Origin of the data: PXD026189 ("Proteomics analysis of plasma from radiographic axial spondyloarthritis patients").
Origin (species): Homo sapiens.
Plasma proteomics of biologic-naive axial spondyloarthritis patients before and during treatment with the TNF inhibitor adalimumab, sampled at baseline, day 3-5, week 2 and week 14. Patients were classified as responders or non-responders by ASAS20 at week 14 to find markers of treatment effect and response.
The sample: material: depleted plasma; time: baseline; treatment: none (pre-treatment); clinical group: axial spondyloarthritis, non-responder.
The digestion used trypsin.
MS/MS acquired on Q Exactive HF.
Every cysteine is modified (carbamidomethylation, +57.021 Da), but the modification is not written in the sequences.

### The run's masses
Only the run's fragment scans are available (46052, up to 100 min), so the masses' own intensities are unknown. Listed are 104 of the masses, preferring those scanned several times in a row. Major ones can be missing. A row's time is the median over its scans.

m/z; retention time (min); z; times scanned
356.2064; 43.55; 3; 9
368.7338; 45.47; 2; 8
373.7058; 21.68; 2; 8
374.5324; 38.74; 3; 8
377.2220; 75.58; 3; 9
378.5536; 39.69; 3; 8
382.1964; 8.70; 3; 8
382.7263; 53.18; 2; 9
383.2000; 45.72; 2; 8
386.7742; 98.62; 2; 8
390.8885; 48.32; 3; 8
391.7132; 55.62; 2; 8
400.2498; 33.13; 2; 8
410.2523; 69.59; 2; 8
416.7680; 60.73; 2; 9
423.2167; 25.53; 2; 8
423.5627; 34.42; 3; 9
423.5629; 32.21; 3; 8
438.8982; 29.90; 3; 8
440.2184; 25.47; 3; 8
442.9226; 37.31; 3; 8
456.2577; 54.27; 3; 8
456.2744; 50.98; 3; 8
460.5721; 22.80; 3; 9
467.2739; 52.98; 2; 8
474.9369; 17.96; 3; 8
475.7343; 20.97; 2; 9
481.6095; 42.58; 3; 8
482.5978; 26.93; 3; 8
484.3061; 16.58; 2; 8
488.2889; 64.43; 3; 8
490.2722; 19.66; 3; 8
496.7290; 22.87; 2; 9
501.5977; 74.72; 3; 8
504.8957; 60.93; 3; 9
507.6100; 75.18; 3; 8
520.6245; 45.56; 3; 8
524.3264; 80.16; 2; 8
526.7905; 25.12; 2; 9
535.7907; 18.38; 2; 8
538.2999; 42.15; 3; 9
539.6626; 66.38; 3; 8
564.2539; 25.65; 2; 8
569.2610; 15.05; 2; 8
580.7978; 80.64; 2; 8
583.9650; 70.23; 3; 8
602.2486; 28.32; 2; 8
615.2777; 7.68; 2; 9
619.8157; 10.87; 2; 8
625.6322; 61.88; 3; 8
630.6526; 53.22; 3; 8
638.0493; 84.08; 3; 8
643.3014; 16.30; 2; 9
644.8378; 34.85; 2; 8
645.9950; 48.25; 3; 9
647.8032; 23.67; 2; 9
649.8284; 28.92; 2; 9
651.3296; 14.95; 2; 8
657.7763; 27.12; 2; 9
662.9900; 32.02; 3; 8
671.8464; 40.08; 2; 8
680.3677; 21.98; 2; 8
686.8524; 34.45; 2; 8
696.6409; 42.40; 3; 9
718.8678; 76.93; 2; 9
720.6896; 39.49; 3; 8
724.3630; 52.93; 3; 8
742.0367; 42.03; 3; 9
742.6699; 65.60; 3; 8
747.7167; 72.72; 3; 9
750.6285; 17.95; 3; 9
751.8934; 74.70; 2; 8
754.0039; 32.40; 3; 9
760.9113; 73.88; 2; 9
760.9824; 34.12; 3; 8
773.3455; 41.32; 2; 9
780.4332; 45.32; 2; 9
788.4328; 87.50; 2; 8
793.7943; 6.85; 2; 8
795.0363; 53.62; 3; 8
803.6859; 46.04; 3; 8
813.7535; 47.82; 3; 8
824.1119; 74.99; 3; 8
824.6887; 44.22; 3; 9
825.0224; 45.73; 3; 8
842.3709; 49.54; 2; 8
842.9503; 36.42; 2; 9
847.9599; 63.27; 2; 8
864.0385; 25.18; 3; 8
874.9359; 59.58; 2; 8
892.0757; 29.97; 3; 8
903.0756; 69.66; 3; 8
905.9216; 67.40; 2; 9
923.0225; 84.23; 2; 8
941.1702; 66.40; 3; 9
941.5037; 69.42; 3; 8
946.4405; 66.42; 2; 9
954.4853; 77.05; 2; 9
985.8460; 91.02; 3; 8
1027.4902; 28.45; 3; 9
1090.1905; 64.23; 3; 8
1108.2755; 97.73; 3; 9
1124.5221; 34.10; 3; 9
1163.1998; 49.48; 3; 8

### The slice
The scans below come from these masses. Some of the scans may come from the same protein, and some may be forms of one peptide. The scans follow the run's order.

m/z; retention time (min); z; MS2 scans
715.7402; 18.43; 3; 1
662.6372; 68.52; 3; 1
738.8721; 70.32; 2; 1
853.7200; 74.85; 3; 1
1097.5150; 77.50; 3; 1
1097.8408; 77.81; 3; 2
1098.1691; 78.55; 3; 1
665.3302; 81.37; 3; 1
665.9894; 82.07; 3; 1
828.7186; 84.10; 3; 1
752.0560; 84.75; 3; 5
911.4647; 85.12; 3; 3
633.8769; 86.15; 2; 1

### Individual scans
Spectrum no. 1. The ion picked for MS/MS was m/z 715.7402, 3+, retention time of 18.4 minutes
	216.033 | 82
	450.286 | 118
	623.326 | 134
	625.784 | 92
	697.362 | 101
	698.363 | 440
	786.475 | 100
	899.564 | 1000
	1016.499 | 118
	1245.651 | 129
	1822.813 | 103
Assignments: none
Peptide call: no confident match

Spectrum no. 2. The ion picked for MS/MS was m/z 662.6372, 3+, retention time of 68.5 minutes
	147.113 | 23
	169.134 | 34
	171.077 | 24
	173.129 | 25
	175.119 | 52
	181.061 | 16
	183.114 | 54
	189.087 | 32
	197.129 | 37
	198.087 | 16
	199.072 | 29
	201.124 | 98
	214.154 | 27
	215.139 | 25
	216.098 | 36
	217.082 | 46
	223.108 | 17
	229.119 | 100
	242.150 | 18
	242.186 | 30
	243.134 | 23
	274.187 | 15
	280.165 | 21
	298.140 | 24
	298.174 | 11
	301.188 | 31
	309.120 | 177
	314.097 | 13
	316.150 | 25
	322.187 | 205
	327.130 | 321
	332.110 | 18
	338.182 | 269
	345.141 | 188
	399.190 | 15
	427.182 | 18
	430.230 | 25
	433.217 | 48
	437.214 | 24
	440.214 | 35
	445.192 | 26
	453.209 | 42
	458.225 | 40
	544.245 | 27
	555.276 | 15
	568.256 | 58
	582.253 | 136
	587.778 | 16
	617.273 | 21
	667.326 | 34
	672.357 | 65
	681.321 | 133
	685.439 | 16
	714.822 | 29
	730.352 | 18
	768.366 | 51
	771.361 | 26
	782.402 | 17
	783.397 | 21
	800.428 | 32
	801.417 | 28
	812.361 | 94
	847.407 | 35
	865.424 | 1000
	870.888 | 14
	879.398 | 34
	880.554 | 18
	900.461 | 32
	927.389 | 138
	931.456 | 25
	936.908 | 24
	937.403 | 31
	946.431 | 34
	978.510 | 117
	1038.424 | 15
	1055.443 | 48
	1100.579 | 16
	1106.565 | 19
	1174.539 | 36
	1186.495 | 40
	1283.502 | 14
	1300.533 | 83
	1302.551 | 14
Assignments: 175.119: y1, 201.124: a2, 229.119: b2, 298.140: b3-H2O, 314.097: int DSE-H2O, 316.150: b3, 332.110: int DSE, 338.182: y2, 427.182: b4-H2O, 445.192: b4, 453.209: y3, 582.253: y4, 587.778: b10^2+, 681.321: y5, 714.822: y11^2+, 771.361: y12^2+, 782.402: b7-H2O, 783.397: b7-NH3, 812.361: y6, 870.888: y14-NH3^2+, 879.398: y14^2+, 927.389: y7, 931.456: b8, 936.908: y15^2+, 937.403: y15^2+ isotope, 1038.424: y8-NH3, 1055.443: y8, 1174.539: b10, 1186.495: y9, 1283.502: y10-NH3, 1300.533: y10
Peptide call: LDSELKNMQDMVEDYR
Probability: 0.99
Next best: none
Source protein: Keratin, type II cytoskeletal 1 (KRT1, P04264) (or a close relative), a common contaminant

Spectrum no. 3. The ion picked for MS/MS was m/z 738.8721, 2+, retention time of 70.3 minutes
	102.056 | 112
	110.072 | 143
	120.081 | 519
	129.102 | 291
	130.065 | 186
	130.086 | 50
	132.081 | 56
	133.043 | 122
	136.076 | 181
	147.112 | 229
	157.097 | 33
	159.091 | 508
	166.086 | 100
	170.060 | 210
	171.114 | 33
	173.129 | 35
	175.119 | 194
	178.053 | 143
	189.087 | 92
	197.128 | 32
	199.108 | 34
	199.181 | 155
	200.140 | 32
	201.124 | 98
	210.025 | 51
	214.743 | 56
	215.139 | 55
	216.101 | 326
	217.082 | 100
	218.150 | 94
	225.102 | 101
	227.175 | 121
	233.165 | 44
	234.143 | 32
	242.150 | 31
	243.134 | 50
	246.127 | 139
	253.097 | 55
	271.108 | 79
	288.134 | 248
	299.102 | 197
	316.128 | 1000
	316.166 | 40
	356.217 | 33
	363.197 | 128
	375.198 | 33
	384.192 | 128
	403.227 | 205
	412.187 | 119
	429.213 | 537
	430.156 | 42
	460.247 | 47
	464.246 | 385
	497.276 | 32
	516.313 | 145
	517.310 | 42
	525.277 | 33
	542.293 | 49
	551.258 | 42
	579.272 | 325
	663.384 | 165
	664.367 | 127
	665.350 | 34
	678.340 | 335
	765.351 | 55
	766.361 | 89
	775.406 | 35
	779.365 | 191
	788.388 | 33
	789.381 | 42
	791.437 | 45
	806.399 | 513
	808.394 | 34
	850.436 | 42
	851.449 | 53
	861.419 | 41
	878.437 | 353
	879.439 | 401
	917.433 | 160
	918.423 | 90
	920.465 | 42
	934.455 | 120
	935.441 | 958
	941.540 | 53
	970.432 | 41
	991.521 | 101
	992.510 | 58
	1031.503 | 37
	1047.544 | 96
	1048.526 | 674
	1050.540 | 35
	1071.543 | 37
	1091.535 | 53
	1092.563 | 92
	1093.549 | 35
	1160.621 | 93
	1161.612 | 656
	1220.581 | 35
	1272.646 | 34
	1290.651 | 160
Assignments: 102.056: imm E, 159.091: imm W, 175.119: y1, 189.087: int TS, 199.181: int LL-CO, 215.139: int EL-CO, 217.082: int DT, 227.175: int LL, 243.134: int EL, 288.134: a2, 316.128: b2, 356.217: int ELL, 363.197: y3, 429.213: b3, 464.246: y4, 542.293: b4, 579.272: y5, 678.340: y6, 788.388: y7-H2O, 806.399: y7, 917.433: y8-H2O, 918.423: y8-NH3, 935.441: y8, 1031.503: y9-NH3, 1048.526: y9, 1161.612: y10, 1272.646: y11-H2O, 1290.651: y11
Peptide call: WELLQ[Deamidated]QVDTSTR
Probability: 0.99
Next best: none
Source protein: Keratin, type II cytoskeletal 1 (KRT1, P04264) (or a close relative), a common contaminant

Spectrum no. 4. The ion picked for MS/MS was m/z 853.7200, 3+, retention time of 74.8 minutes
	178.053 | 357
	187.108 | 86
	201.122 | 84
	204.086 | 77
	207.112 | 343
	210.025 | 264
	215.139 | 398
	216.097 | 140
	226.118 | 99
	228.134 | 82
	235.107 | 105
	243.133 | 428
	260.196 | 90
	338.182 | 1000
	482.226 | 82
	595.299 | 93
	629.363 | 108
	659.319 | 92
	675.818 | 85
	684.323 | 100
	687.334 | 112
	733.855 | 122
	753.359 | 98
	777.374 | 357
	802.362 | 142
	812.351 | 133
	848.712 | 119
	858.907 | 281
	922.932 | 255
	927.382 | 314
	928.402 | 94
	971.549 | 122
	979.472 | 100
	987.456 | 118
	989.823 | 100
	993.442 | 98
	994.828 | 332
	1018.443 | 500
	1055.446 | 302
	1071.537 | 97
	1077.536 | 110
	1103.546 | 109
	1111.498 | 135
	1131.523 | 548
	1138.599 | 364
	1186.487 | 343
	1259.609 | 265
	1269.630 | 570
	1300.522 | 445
Against scan 2, the neutral mass is about 573.25 Da heavier. The peaks in common include scan 2's y2, y6, y7, y8, y9 and y10. Moved by the same mass: that scan's b2 to 802.362 (b7 here), b4 to 1018.443 (b9 here).
Assignments: 215.139: int EL-CO, 216.097: int QS, 243.133: int EL, 338.182: y2, 687.334: b6, 802.362: b7, 812.351: y6, 927.382: y7, 928.402: y15-NH3^2+, 993.442: y16^2+, 1018.443: b9, 1055.446: y8, 1111.498: b19^2+, 1131.523: b10, 1186.487: y9, 1259.609: b11, 1300.522: y10
Peptide call: SDQSRLDSELKNMQDMVEDYR
Probability: 0.99
Next best: none
Source protein: Keratin, type II cytoskeletal 1 (KRT1, P04264) (or a close relative), a common contaminant

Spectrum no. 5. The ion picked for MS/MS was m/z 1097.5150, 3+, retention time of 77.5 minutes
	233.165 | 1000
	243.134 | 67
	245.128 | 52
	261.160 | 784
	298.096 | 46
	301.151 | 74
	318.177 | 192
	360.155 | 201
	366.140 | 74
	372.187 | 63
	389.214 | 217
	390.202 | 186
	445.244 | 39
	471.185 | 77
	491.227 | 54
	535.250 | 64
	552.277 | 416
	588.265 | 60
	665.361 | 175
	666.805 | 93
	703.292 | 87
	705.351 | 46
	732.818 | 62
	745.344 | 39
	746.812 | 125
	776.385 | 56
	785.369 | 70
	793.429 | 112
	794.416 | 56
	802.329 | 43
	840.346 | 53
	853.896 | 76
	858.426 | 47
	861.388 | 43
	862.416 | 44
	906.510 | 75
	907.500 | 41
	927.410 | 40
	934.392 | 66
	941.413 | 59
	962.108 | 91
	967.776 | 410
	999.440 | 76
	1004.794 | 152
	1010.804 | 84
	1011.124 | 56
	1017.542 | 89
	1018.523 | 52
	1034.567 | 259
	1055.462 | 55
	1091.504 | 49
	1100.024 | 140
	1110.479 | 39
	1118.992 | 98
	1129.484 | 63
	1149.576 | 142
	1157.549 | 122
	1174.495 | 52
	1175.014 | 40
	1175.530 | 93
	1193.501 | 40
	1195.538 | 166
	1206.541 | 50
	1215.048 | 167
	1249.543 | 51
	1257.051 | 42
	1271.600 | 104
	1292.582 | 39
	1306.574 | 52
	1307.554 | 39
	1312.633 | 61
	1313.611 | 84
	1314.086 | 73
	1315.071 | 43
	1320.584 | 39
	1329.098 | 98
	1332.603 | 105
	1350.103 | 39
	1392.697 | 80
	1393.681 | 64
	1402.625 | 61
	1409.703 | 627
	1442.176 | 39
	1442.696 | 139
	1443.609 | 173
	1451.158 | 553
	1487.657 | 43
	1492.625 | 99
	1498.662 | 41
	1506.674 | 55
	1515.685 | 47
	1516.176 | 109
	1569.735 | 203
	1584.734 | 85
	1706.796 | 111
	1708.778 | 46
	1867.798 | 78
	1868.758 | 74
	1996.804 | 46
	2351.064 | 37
Assignments: 233.165: a2, 243.134: int LE, 245.128: int PF, 261.160: b2, 298.096: int HC, 301.151: y3-NH3, 318.177: y3, 360.155: int PFD, 372.187: b3-H2O, 389.214: y4, 390.202: b3, 445.244: y8-NH3^2+, 535.250: y5-NH3, 552.277: y5, 588.265: int PFDID, 665.361: y6, 703.292: int PFDIDD, 705.351: y12^2+, 776.385: y7-NH3, 785.369: y13^2+, 793.429: y7, 853.896: y14^2+, 861.388: b14^2+, 906.510: y8, 941.413: b15^2+, 967.776: y24^3+, 1017.542: y9-NH3, 1034.567: y9, 1091.504: precursor-H2O^3+, 1100.024: y18^2+, 1149.576: y10, 1157.549: y19^2+, 1206.541: y20-NH3^2+, 1215.048: y20^2+, 1249.543: b20^2+, 1271.600: y21^2+, 1312.633: y11, 1313.611: b21^2+, 1320.584: y22-NH3^2+, 1329.098: y22^2+, 1392.697: y12-NH3, 1402.625: y23^2+, 1409.703: y12, 1442.176: y24-H2O^2+, 1451.158: y24^2+, 1506.674: y25-H2O^2+, 1515.685: y25^2+, 1516.176: y25^2+ isotope, 1569.735: y13, 1584.734: b13, 1706.796: y14
Peptide call: FLEPFDIDDHQQVHCPYDQLQIYANGK
Probability: 0.99
Next best: none
Source protein: Complement C1r subcomponent (C1R, P00736)

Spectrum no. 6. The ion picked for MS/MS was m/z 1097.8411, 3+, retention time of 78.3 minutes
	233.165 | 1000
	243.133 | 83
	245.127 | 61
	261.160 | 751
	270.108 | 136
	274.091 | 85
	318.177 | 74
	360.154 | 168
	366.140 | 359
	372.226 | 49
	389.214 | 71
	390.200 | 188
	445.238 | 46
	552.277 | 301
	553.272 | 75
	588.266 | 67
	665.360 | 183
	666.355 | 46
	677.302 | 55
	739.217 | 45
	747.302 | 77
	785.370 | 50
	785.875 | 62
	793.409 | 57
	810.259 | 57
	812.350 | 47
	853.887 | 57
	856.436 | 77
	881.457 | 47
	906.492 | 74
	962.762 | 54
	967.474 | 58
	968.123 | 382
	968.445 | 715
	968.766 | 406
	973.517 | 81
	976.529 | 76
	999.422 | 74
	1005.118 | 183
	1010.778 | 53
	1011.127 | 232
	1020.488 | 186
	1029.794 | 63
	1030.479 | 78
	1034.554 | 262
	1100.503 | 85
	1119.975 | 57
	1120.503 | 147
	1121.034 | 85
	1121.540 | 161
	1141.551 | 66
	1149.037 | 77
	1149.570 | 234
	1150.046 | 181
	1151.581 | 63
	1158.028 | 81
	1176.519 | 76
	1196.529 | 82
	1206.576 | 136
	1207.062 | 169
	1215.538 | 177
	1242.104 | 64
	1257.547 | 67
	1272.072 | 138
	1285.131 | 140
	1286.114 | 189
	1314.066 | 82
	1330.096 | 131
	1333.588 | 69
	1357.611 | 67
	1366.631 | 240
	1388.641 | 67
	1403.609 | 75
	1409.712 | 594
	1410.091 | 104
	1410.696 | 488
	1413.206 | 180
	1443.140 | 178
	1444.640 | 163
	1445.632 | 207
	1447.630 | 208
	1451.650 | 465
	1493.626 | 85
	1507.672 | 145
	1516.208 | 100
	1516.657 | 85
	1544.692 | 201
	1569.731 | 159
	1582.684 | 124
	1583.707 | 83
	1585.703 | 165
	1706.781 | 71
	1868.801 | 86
Relative to scan 5, the neutral mass is about 0.98 Da heavier. Shared peaks include scan 5's y8, y9, y10, y12, y13, y13^2+, y14 and y14^2+. Moved by the same mass, divided by the ion's charge: scan 5's b13 to 1585.703, y18^2+ to 1100.503, y19^2+ to 1158.028, y20^2+ to 1215.538, y21^2+ to 1272.072.
Assignments: 233.165: a2, 243.133: int LE, 245.127: int PF, 261.160: b2, 318.177: y3, 360.154: int PFD, 389.214: y4, 390.200: b3, 445.238: y8-NH3^2+, 552.277: y5, 588.266: int PFDID, 665.360: y6, 785.370: y13^2+, 785.875: y13^2+ isotope, 793.409: y7, 853.887: y14^2+, 906.492: y8, 967.474: y16^2+, 1034.554: y9, 1100.503: y18^2+, 1149.037: y19-H2O^2+, 1149.570: y10, 1158.028: y19^2+, 1215.538: y20^2+, 1272.072: y21^2+, 1314.066: b21^2+, 1409.712: y12, 1443.140: b23-H2O^2+, 1451.650: y24^2+, 1507.672: y25-NH3^2+, 1516.208: y25^2+, 1544.692: b25^2+, 1569.731: y13, 1585.703: b13, 1706.781: y14
Peptide call: FLEPFDIDDHQ[Deamidated]QVHCPYDQLQIYANGK
Probability: 0.50
Next best: FLEPFDIDDHQQ[Deamidated]VHCPYDQLQIYANGK - 0.45
These differ only in where the modification sits.
Source protein: Complement C1r subcomponent (C1R, P00736)

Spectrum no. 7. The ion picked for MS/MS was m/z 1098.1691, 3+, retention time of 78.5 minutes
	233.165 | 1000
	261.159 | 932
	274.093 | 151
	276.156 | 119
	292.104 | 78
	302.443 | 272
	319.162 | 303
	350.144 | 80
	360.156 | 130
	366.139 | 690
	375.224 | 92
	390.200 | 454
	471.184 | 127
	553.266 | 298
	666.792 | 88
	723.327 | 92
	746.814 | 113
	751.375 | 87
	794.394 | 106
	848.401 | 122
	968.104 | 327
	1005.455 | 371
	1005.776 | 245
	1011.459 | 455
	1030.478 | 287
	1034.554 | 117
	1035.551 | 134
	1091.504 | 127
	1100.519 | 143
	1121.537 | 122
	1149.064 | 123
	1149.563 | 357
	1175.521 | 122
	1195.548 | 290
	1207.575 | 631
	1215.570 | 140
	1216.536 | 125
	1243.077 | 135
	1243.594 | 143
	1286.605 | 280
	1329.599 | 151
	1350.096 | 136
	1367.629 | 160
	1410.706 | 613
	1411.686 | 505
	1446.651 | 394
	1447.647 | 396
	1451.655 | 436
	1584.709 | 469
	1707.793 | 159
Assignments: 233.165: a2, 261.159: b2, 319.162: y3, 360.156: int PFD, 390.200: b3, 553.266: y5, 794.394: y7, 968.104: y24^3+, 1035.551: y9, 1091.504: y18-H2O^2+, 1100.519: y18^2+, 1329.599: y22^2+, 1410.706: y12, 1451.655: b23^2+, 1584.709: b13, 1707.793: y14
Peptide call: FLEPFDIDDHQQVHCPYDQLQIYAN[Deamidated]GK with an M+1 precursor
Probability: 0.90
Next best: none
Source protein: Complement C1r subcomponent (C1R, P00736)

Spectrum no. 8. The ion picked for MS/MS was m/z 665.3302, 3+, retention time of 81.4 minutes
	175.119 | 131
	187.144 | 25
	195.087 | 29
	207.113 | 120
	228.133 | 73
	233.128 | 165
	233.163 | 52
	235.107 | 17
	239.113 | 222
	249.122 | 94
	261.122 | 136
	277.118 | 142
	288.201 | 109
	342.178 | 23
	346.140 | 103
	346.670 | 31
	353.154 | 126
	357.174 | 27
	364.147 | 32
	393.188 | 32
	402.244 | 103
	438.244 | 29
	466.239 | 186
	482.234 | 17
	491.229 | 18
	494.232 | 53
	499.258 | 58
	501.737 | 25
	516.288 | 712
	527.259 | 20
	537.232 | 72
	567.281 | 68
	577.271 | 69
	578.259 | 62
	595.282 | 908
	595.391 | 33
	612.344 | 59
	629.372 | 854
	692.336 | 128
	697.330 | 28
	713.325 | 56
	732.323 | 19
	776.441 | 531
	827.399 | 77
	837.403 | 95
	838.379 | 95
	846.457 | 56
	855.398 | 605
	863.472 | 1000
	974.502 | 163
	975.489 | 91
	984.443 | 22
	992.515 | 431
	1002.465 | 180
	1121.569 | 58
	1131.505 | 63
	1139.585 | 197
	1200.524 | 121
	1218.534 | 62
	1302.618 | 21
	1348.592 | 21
Assignments: 175.119: y1, 207.113: int SF-CO, 228.133: int NL, 233.128: int PY-CO, 235.107: int SF, 239.113: b2, 249.122: int FE-CO, 261.122: int PY, 277.118: int FE, 288.201: y2, 342.178: int INN, 346.140: int FES-H2O, 346.670: b6^2+, 353.154: b3, 357.174: int NLE, 364.147: int FES, 402.244: y3, 438.244: a4, 466.239: b4, 494.232: int HNLE, 499.258: y4-NH3, 501.737: b8^2+, 516.288: y4, 537.232: int EPYF, 577.271: b5-H2O, 578.259: b5-NH3, 595.282: b5, 612.344: y5-NH3, 629.372: y5, 692.336: b6, 776.441: y6, 827.399: a7, 838.379: b7-NH3, 855.398: b7, 863.472: y7, 974.502: y8-H2O, 975.489: y8-NH3, 992.515: y8, 1002.465: b8, 1121.569: y9-H2O, 1131.505: b9, 1139.585: y9, 1200.524: b10-H2O, 1218.534: b10, 1348.592: b11-NH3
Peptide call: THNLEPYFESFINNLR
Probability: 0.99
Next best: none
Source protein: Keratin, type II cytoskeletal 1 (KRT1, P04264) (or a close relative), a common contaminant

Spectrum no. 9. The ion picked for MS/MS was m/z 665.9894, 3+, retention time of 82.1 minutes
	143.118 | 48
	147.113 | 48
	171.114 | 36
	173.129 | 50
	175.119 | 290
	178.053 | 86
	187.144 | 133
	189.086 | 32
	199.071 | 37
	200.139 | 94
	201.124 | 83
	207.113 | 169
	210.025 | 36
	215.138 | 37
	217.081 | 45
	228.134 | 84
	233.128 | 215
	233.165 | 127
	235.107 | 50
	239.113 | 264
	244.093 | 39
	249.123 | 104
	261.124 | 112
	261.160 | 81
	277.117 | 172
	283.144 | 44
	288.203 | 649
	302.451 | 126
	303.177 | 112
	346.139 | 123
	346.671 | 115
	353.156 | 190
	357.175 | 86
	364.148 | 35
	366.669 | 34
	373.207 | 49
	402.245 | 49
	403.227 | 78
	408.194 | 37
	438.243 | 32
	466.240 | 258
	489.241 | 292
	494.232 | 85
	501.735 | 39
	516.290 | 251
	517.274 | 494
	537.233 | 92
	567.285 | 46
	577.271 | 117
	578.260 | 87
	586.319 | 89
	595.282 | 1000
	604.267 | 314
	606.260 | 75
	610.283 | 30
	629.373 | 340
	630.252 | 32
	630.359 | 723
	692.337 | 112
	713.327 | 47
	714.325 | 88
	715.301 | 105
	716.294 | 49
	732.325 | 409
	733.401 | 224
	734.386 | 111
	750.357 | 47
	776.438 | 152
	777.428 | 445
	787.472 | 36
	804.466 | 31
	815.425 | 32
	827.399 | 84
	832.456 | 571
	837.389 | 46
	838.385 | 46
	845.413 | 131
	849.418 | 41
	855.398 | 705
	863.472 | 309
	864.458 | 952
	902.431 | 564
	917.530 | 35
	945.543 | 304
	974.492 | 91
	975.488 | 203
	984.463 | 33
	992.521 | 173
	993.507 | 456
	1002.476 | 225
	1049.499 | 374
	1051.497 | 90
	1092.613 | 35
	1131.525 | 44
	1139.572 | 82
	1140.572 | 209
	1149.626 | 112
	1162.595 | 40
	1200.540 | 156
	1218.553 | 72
Assignments: 175.119: y1, 189.086: int ES-CO, 199.071: int ES-H2O, 200.139: int NL-CO, 207.113: int SF-CO, 217.081: int ES, 228.134: int NL, 233.128: int PY-CO, 233.165: int FI-CO, 235.107: int SF, 239.113: b2, 249.123: int FE-CO, 261.124: int PY, 261.160: int FI, 277.117: int FE, 288.203: y2, 346.139: int FES-H2O, 346.671: b6^2+, 353.156: b3, 357.175: int NLE, 364.148: int FES, 403.227: y3, 408.194: int PYF, 438.243: a4, 466.240: b4, 494.232: int HNLE, 501.735: b8^2+, 517.274: y4, 537.233: int EPYF, 567.285: a5, 577.271: b5-H2O, 578.260: b5-NH3, 595.282: b5, 630.359: y5, 692.337: b6, 777.428: y6, 827.399: a7, 837.389: b7-H2O, 838.385: b7-NH3, 855.398: b7, 864.458: y7, 975.488: y8-H2O, 984.463: b8-H2O, 993.507: y8, 1002.476: b8, 1131.525: b9, 1140.572: y9, 1200.540: b10-H2O, 1218.553: b10
Peptide call: THNLEPYFESFINN[Deamidated]LR with an M+1 precursor
Probability: 0.75
Next best: THNLEPYFESFIN[Deamidated]NLR with an M+1 precursor - 0.15
Source protein: Keratin, type II cytoskeletal 1 (KRT1, P04264) (or a close relative), a common contaminant

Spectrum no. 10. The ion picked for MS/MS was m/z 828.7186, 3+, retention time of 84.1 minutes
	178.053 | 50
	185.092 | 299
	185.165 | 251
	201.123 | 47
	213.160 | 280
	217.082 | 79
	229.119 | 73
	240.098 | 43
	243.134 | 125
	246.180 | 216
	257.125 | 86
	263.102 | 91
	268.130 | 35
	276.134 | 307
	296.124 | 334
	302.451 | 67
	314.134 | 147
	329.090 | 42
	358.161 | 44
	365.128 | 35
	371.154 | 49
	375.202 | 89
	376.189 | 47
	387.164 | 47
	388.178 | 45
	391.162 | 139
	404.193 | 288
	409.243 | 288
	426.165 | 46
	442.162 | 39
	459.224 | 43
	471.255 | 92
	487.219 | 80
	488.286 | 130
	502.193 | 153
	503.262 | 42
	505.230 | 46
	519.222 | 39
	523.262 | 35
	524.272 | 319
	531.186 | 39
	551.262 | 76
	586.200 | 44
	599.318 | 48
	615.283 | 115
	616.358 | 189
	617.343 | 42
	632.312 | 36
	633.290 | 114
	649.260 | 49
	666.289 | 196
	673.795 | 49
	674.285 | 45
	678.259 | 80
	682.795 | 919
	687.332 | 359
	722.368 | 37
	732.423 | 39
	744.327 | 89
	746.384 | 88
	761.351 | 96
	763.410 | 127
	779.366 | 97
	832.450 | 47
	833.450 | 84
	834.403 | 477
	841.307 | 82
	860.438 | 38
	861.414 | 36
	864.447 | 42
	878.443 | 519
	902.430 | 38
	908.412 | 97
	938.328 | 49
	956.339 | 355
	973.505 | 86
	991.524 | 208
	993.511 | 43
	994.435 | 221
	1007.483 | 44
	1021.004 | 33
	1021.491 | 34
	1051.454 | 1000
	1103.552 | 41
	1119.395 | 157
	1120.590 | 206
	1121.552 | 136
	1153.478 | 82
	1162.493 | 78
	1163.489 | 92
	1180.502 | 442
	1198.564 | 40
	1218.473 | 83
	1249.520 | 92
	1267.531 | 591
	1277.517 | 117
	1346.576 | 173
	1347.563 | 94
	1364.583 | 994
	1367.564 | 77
Assignments: 185.092: int PS, 185.165: a2, 201.123: int DL-CO, 213.160: b2, 217.082: int SE, 229.119: int DL, 243.134: int LE, 246.180: y2, 257.125: int QQ, 263.102: int FD, 276.134: int FQ, 296.124: int EPS-H2O, 314.134: int EPS, 358.161: int DLE, 365.128: int GCF, 371.154: int PSEG, 375.202: int VFQ, 376.189: int FDL, 391.162: int QFD, 404.193: int FQQ, 409.243: y3, 426.165: int FYD, 442.162: int YDY, 471.255: b4-NH3, 488.286: b4, 503.262: int VFQQ, 505.230: int FDLE, 519.222: int QQFD, 524.272: y4, 531.186: int PSEGC, 551.262: int FQQF, 586.200: int CFYD, 599.318: b5-NH3, 673.795: y11-H2O^2+, 674.285: y11-NH3^2+, 678.259: int PSEGCF, 682.795: y11^2+, 687.332: y5, 746.384: b6-NH3, 763.410: b6, 834.403: y6, 860.438: b7-H2O, 861.414: b7-NH3, 878.443: b7, 973.505: b8-H2O, 991.524: b8, 994.435: y7, 1051.454: y8, 1103.552: b9-NH3, 1162.493: y9-H2O, 1163.489: y9-H2O isotope, 1180.502: y9, 1249.520: y10-H2O, 1267.531: y10, 1346.576: y11-H2O, 1347.563: y11-NH3, 1364.583: y11
Peptide call: LVFQQFDLEPSEGCFYDYVK
Probability: 0.99
Next best: none
Source protein: Complement C1r subcomponent (C1R, P00736)

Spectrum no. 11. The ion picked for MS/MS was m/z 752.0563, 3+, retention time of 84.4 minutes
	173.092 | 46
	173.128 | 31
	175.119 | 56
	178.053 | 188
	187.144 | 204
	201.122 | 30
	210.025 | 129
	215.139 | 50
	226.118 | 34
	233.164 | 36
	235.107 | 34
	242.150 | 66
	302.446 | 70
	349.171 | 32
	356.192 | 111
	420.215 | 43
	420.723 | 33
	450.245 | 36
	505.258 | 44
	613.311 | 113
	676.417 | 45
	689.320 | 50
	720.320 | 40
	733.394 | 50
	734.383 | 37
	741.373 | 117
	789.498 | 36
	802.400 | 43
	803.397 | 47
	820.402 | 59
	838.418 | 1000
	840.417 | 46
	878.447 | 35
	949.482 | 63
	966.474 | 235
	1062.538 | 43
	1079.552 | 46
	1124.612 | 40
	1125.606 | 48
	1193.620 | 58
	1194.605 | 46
Assignments: 175.119: y1, 187.144: a2, 215.139: b2, 226.118: int QP, 242.150: int IQ, 356.192: int IQN, 450.245: y3, 613.311: y4, 689.320: b6-H2O, 741.373: y5, 802.400: b7-H2O, 820.402: b7, 838.418: y6, 966.474: y7, 1062.538: y8-NH3, 1079.552: y8, 1193.620: y9
Peptide call: TLDEFTIIQNLQPQYQFR
Probability: 0.99
Next best: none
Source protein: Complement C1r subcomponent (C1R, P00736)

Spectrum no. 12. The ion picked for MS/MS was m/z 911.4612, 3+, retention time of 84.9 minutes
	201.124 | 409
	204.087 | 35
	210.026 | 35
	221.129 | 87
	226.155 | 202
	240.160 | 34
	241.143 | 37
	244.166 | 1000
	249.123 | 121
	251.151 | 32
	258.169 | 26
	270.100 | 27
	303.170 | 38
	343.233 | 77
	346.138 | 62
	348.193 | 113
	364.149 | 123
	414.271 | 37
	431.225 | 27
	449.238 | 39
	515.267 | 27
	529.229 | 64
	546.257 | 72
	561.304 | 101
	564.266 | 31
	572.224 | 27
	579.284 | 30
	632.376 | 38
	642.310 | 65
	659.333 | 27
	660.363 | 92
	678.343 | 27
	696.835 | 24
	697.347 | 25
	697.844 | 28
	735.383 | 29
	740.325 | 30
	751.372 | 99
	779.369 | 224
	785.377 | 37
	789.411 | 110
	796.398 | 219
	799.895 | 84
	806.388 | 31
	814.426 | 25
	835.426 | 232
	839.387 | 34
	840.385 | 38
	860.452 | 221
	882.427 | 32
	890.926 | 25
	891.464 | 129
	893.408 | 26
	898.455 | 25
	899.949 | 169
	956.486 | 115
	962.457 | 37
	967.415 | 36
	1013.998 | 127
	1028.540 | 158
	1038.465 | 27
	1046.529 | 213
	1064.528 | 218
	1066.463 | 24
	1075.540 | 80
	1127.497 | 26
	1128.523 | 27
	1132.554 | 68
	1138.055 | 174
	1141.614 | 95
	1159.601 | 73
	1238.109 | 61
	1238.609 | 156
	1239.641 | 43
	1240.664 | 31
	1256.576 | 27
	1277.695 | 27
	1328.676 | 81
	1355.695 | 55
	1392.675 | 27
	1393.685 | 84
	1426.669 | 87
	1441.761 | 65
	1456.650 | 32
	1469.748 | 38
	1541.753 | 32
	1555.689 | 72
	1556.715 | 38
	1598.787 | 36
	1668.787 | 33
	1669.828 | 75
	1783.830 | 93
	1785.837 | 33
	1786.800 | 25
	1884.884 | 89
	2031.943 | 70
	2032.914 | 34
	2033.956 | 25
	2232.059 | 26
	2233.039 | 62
Assignments: none
Peptide call: none found

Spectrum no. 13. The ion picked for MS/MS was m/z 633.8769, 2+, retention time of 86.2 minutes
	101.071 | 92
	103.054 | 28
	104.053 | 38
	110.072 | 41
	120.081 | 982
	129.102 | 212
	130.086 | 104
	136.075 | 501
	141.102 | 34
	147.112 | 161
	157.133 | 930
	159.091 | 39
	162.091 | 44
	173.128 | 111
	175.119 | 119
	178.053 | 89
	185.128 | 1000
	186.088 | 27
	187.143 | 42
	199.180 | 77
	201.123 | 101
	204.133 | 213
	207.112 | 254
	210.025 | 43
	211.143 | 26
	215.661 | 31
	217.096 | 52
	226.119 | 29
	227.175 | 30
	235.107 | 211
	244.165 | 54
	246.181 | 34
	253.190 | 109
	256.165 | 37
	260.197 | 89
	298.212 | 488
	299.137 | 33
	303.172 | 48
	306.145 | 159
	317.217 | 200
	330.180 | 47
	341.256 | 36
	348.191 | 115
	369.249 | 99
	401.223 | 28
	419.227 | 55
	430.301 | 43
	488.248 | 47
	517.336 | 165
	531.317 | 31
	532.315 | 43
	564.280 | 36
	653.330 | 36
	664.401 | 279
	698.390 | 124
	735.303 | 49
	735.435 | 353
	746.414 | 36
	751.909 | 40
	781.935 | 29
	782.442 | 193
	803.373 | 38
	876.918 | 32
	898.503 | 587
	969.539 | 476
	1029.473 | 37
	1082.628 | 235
Assignments: 120.081: imm F, 129.102: y1-H2O, 130.086: y1-NH3, 136.075: imm Y, 147.112: y1, 157.133: a2, 173.128: int SL-CO, 185.128: b2, 199.180: int LL-CO, 201.123: int SL, 204.133: y2, 207.112: int AY-CO, 227.175: int LL, 235.107: int AY, 298.212: b3, 306.145: int AYA, 317.217: y3, 341.256: a4, 348.191: int LAY, 369.249: b4, 419.227: int LAYA, 430.301: y4, 517.336: y5, 532.315: b5, 664.401: y6, 735.435: y7, 898.503: y8, 969.539: y9, 1082.628: y10
Peptide call: ALLAYAFSLLGK
Probability: 0.99
Next best: none
Source protein: Pregnancy zone protein (PZP, P20742)

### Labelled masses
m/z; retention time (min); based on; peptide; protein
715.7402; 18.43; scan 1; unassigned; -
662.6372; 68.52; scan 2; LDSELKNMQDMVEDYR; KRT1 (or a close relative), a contaminant
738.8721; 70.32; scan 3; WELLQ[Deamidated]QVDTSTR; KRT1 (or a close relative), a contaminant
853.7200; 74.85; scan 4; SDQSRLDSELKNMQDMVEDYR; KRT1 (or a close relative), a contaminant
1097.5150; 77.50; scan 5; FLEPFDIDDHQQVHCPYDQLQIYANGK; C1R
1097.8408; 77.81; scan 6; FLEPFDIDDHQ[Deamidated]QVHCPYDQLQIYANGK (site uncertain); C1R
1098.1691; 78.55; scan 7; FLEPFDIDDHQQVHCPYDQLQIYAN[Deamidated]GK with an M+1 precursor; C1R
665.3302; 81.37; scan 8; THNLEPYFESFINNLR; KRT1 (or a close relative), a contaminant
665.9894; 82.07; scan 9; THNLEPYFESFINN[Deamidated]LR with an M+1 precursor (uncertain); KRT1 (or a close relative), a contaminant
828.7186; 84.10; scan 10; LVFQQFDLEPSEGCFYDYVK; C1R
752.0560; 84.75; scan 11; TLDEFTIIQNLQPQYQFR; C1R
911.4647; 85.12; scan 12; unassigned; -
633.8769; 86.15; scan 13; ALLAYAFSLLGK; PZP

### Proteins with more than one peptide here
- Scans 2, 3, 4, 8 and 9: 4 peptides of Keratin, type II cytoskeletal 1 (KRT1, P04264), a common contaminant. These scans cover residues 212-239 and 247-267 of its 644 residues.
- Scans 5, 6, 7, 10 and 11: 3 peptides of Complement C1r subcomponent (C1R, P00736). These scans cover residues 58-77, 236-262 and 314-331 of its 705 residues.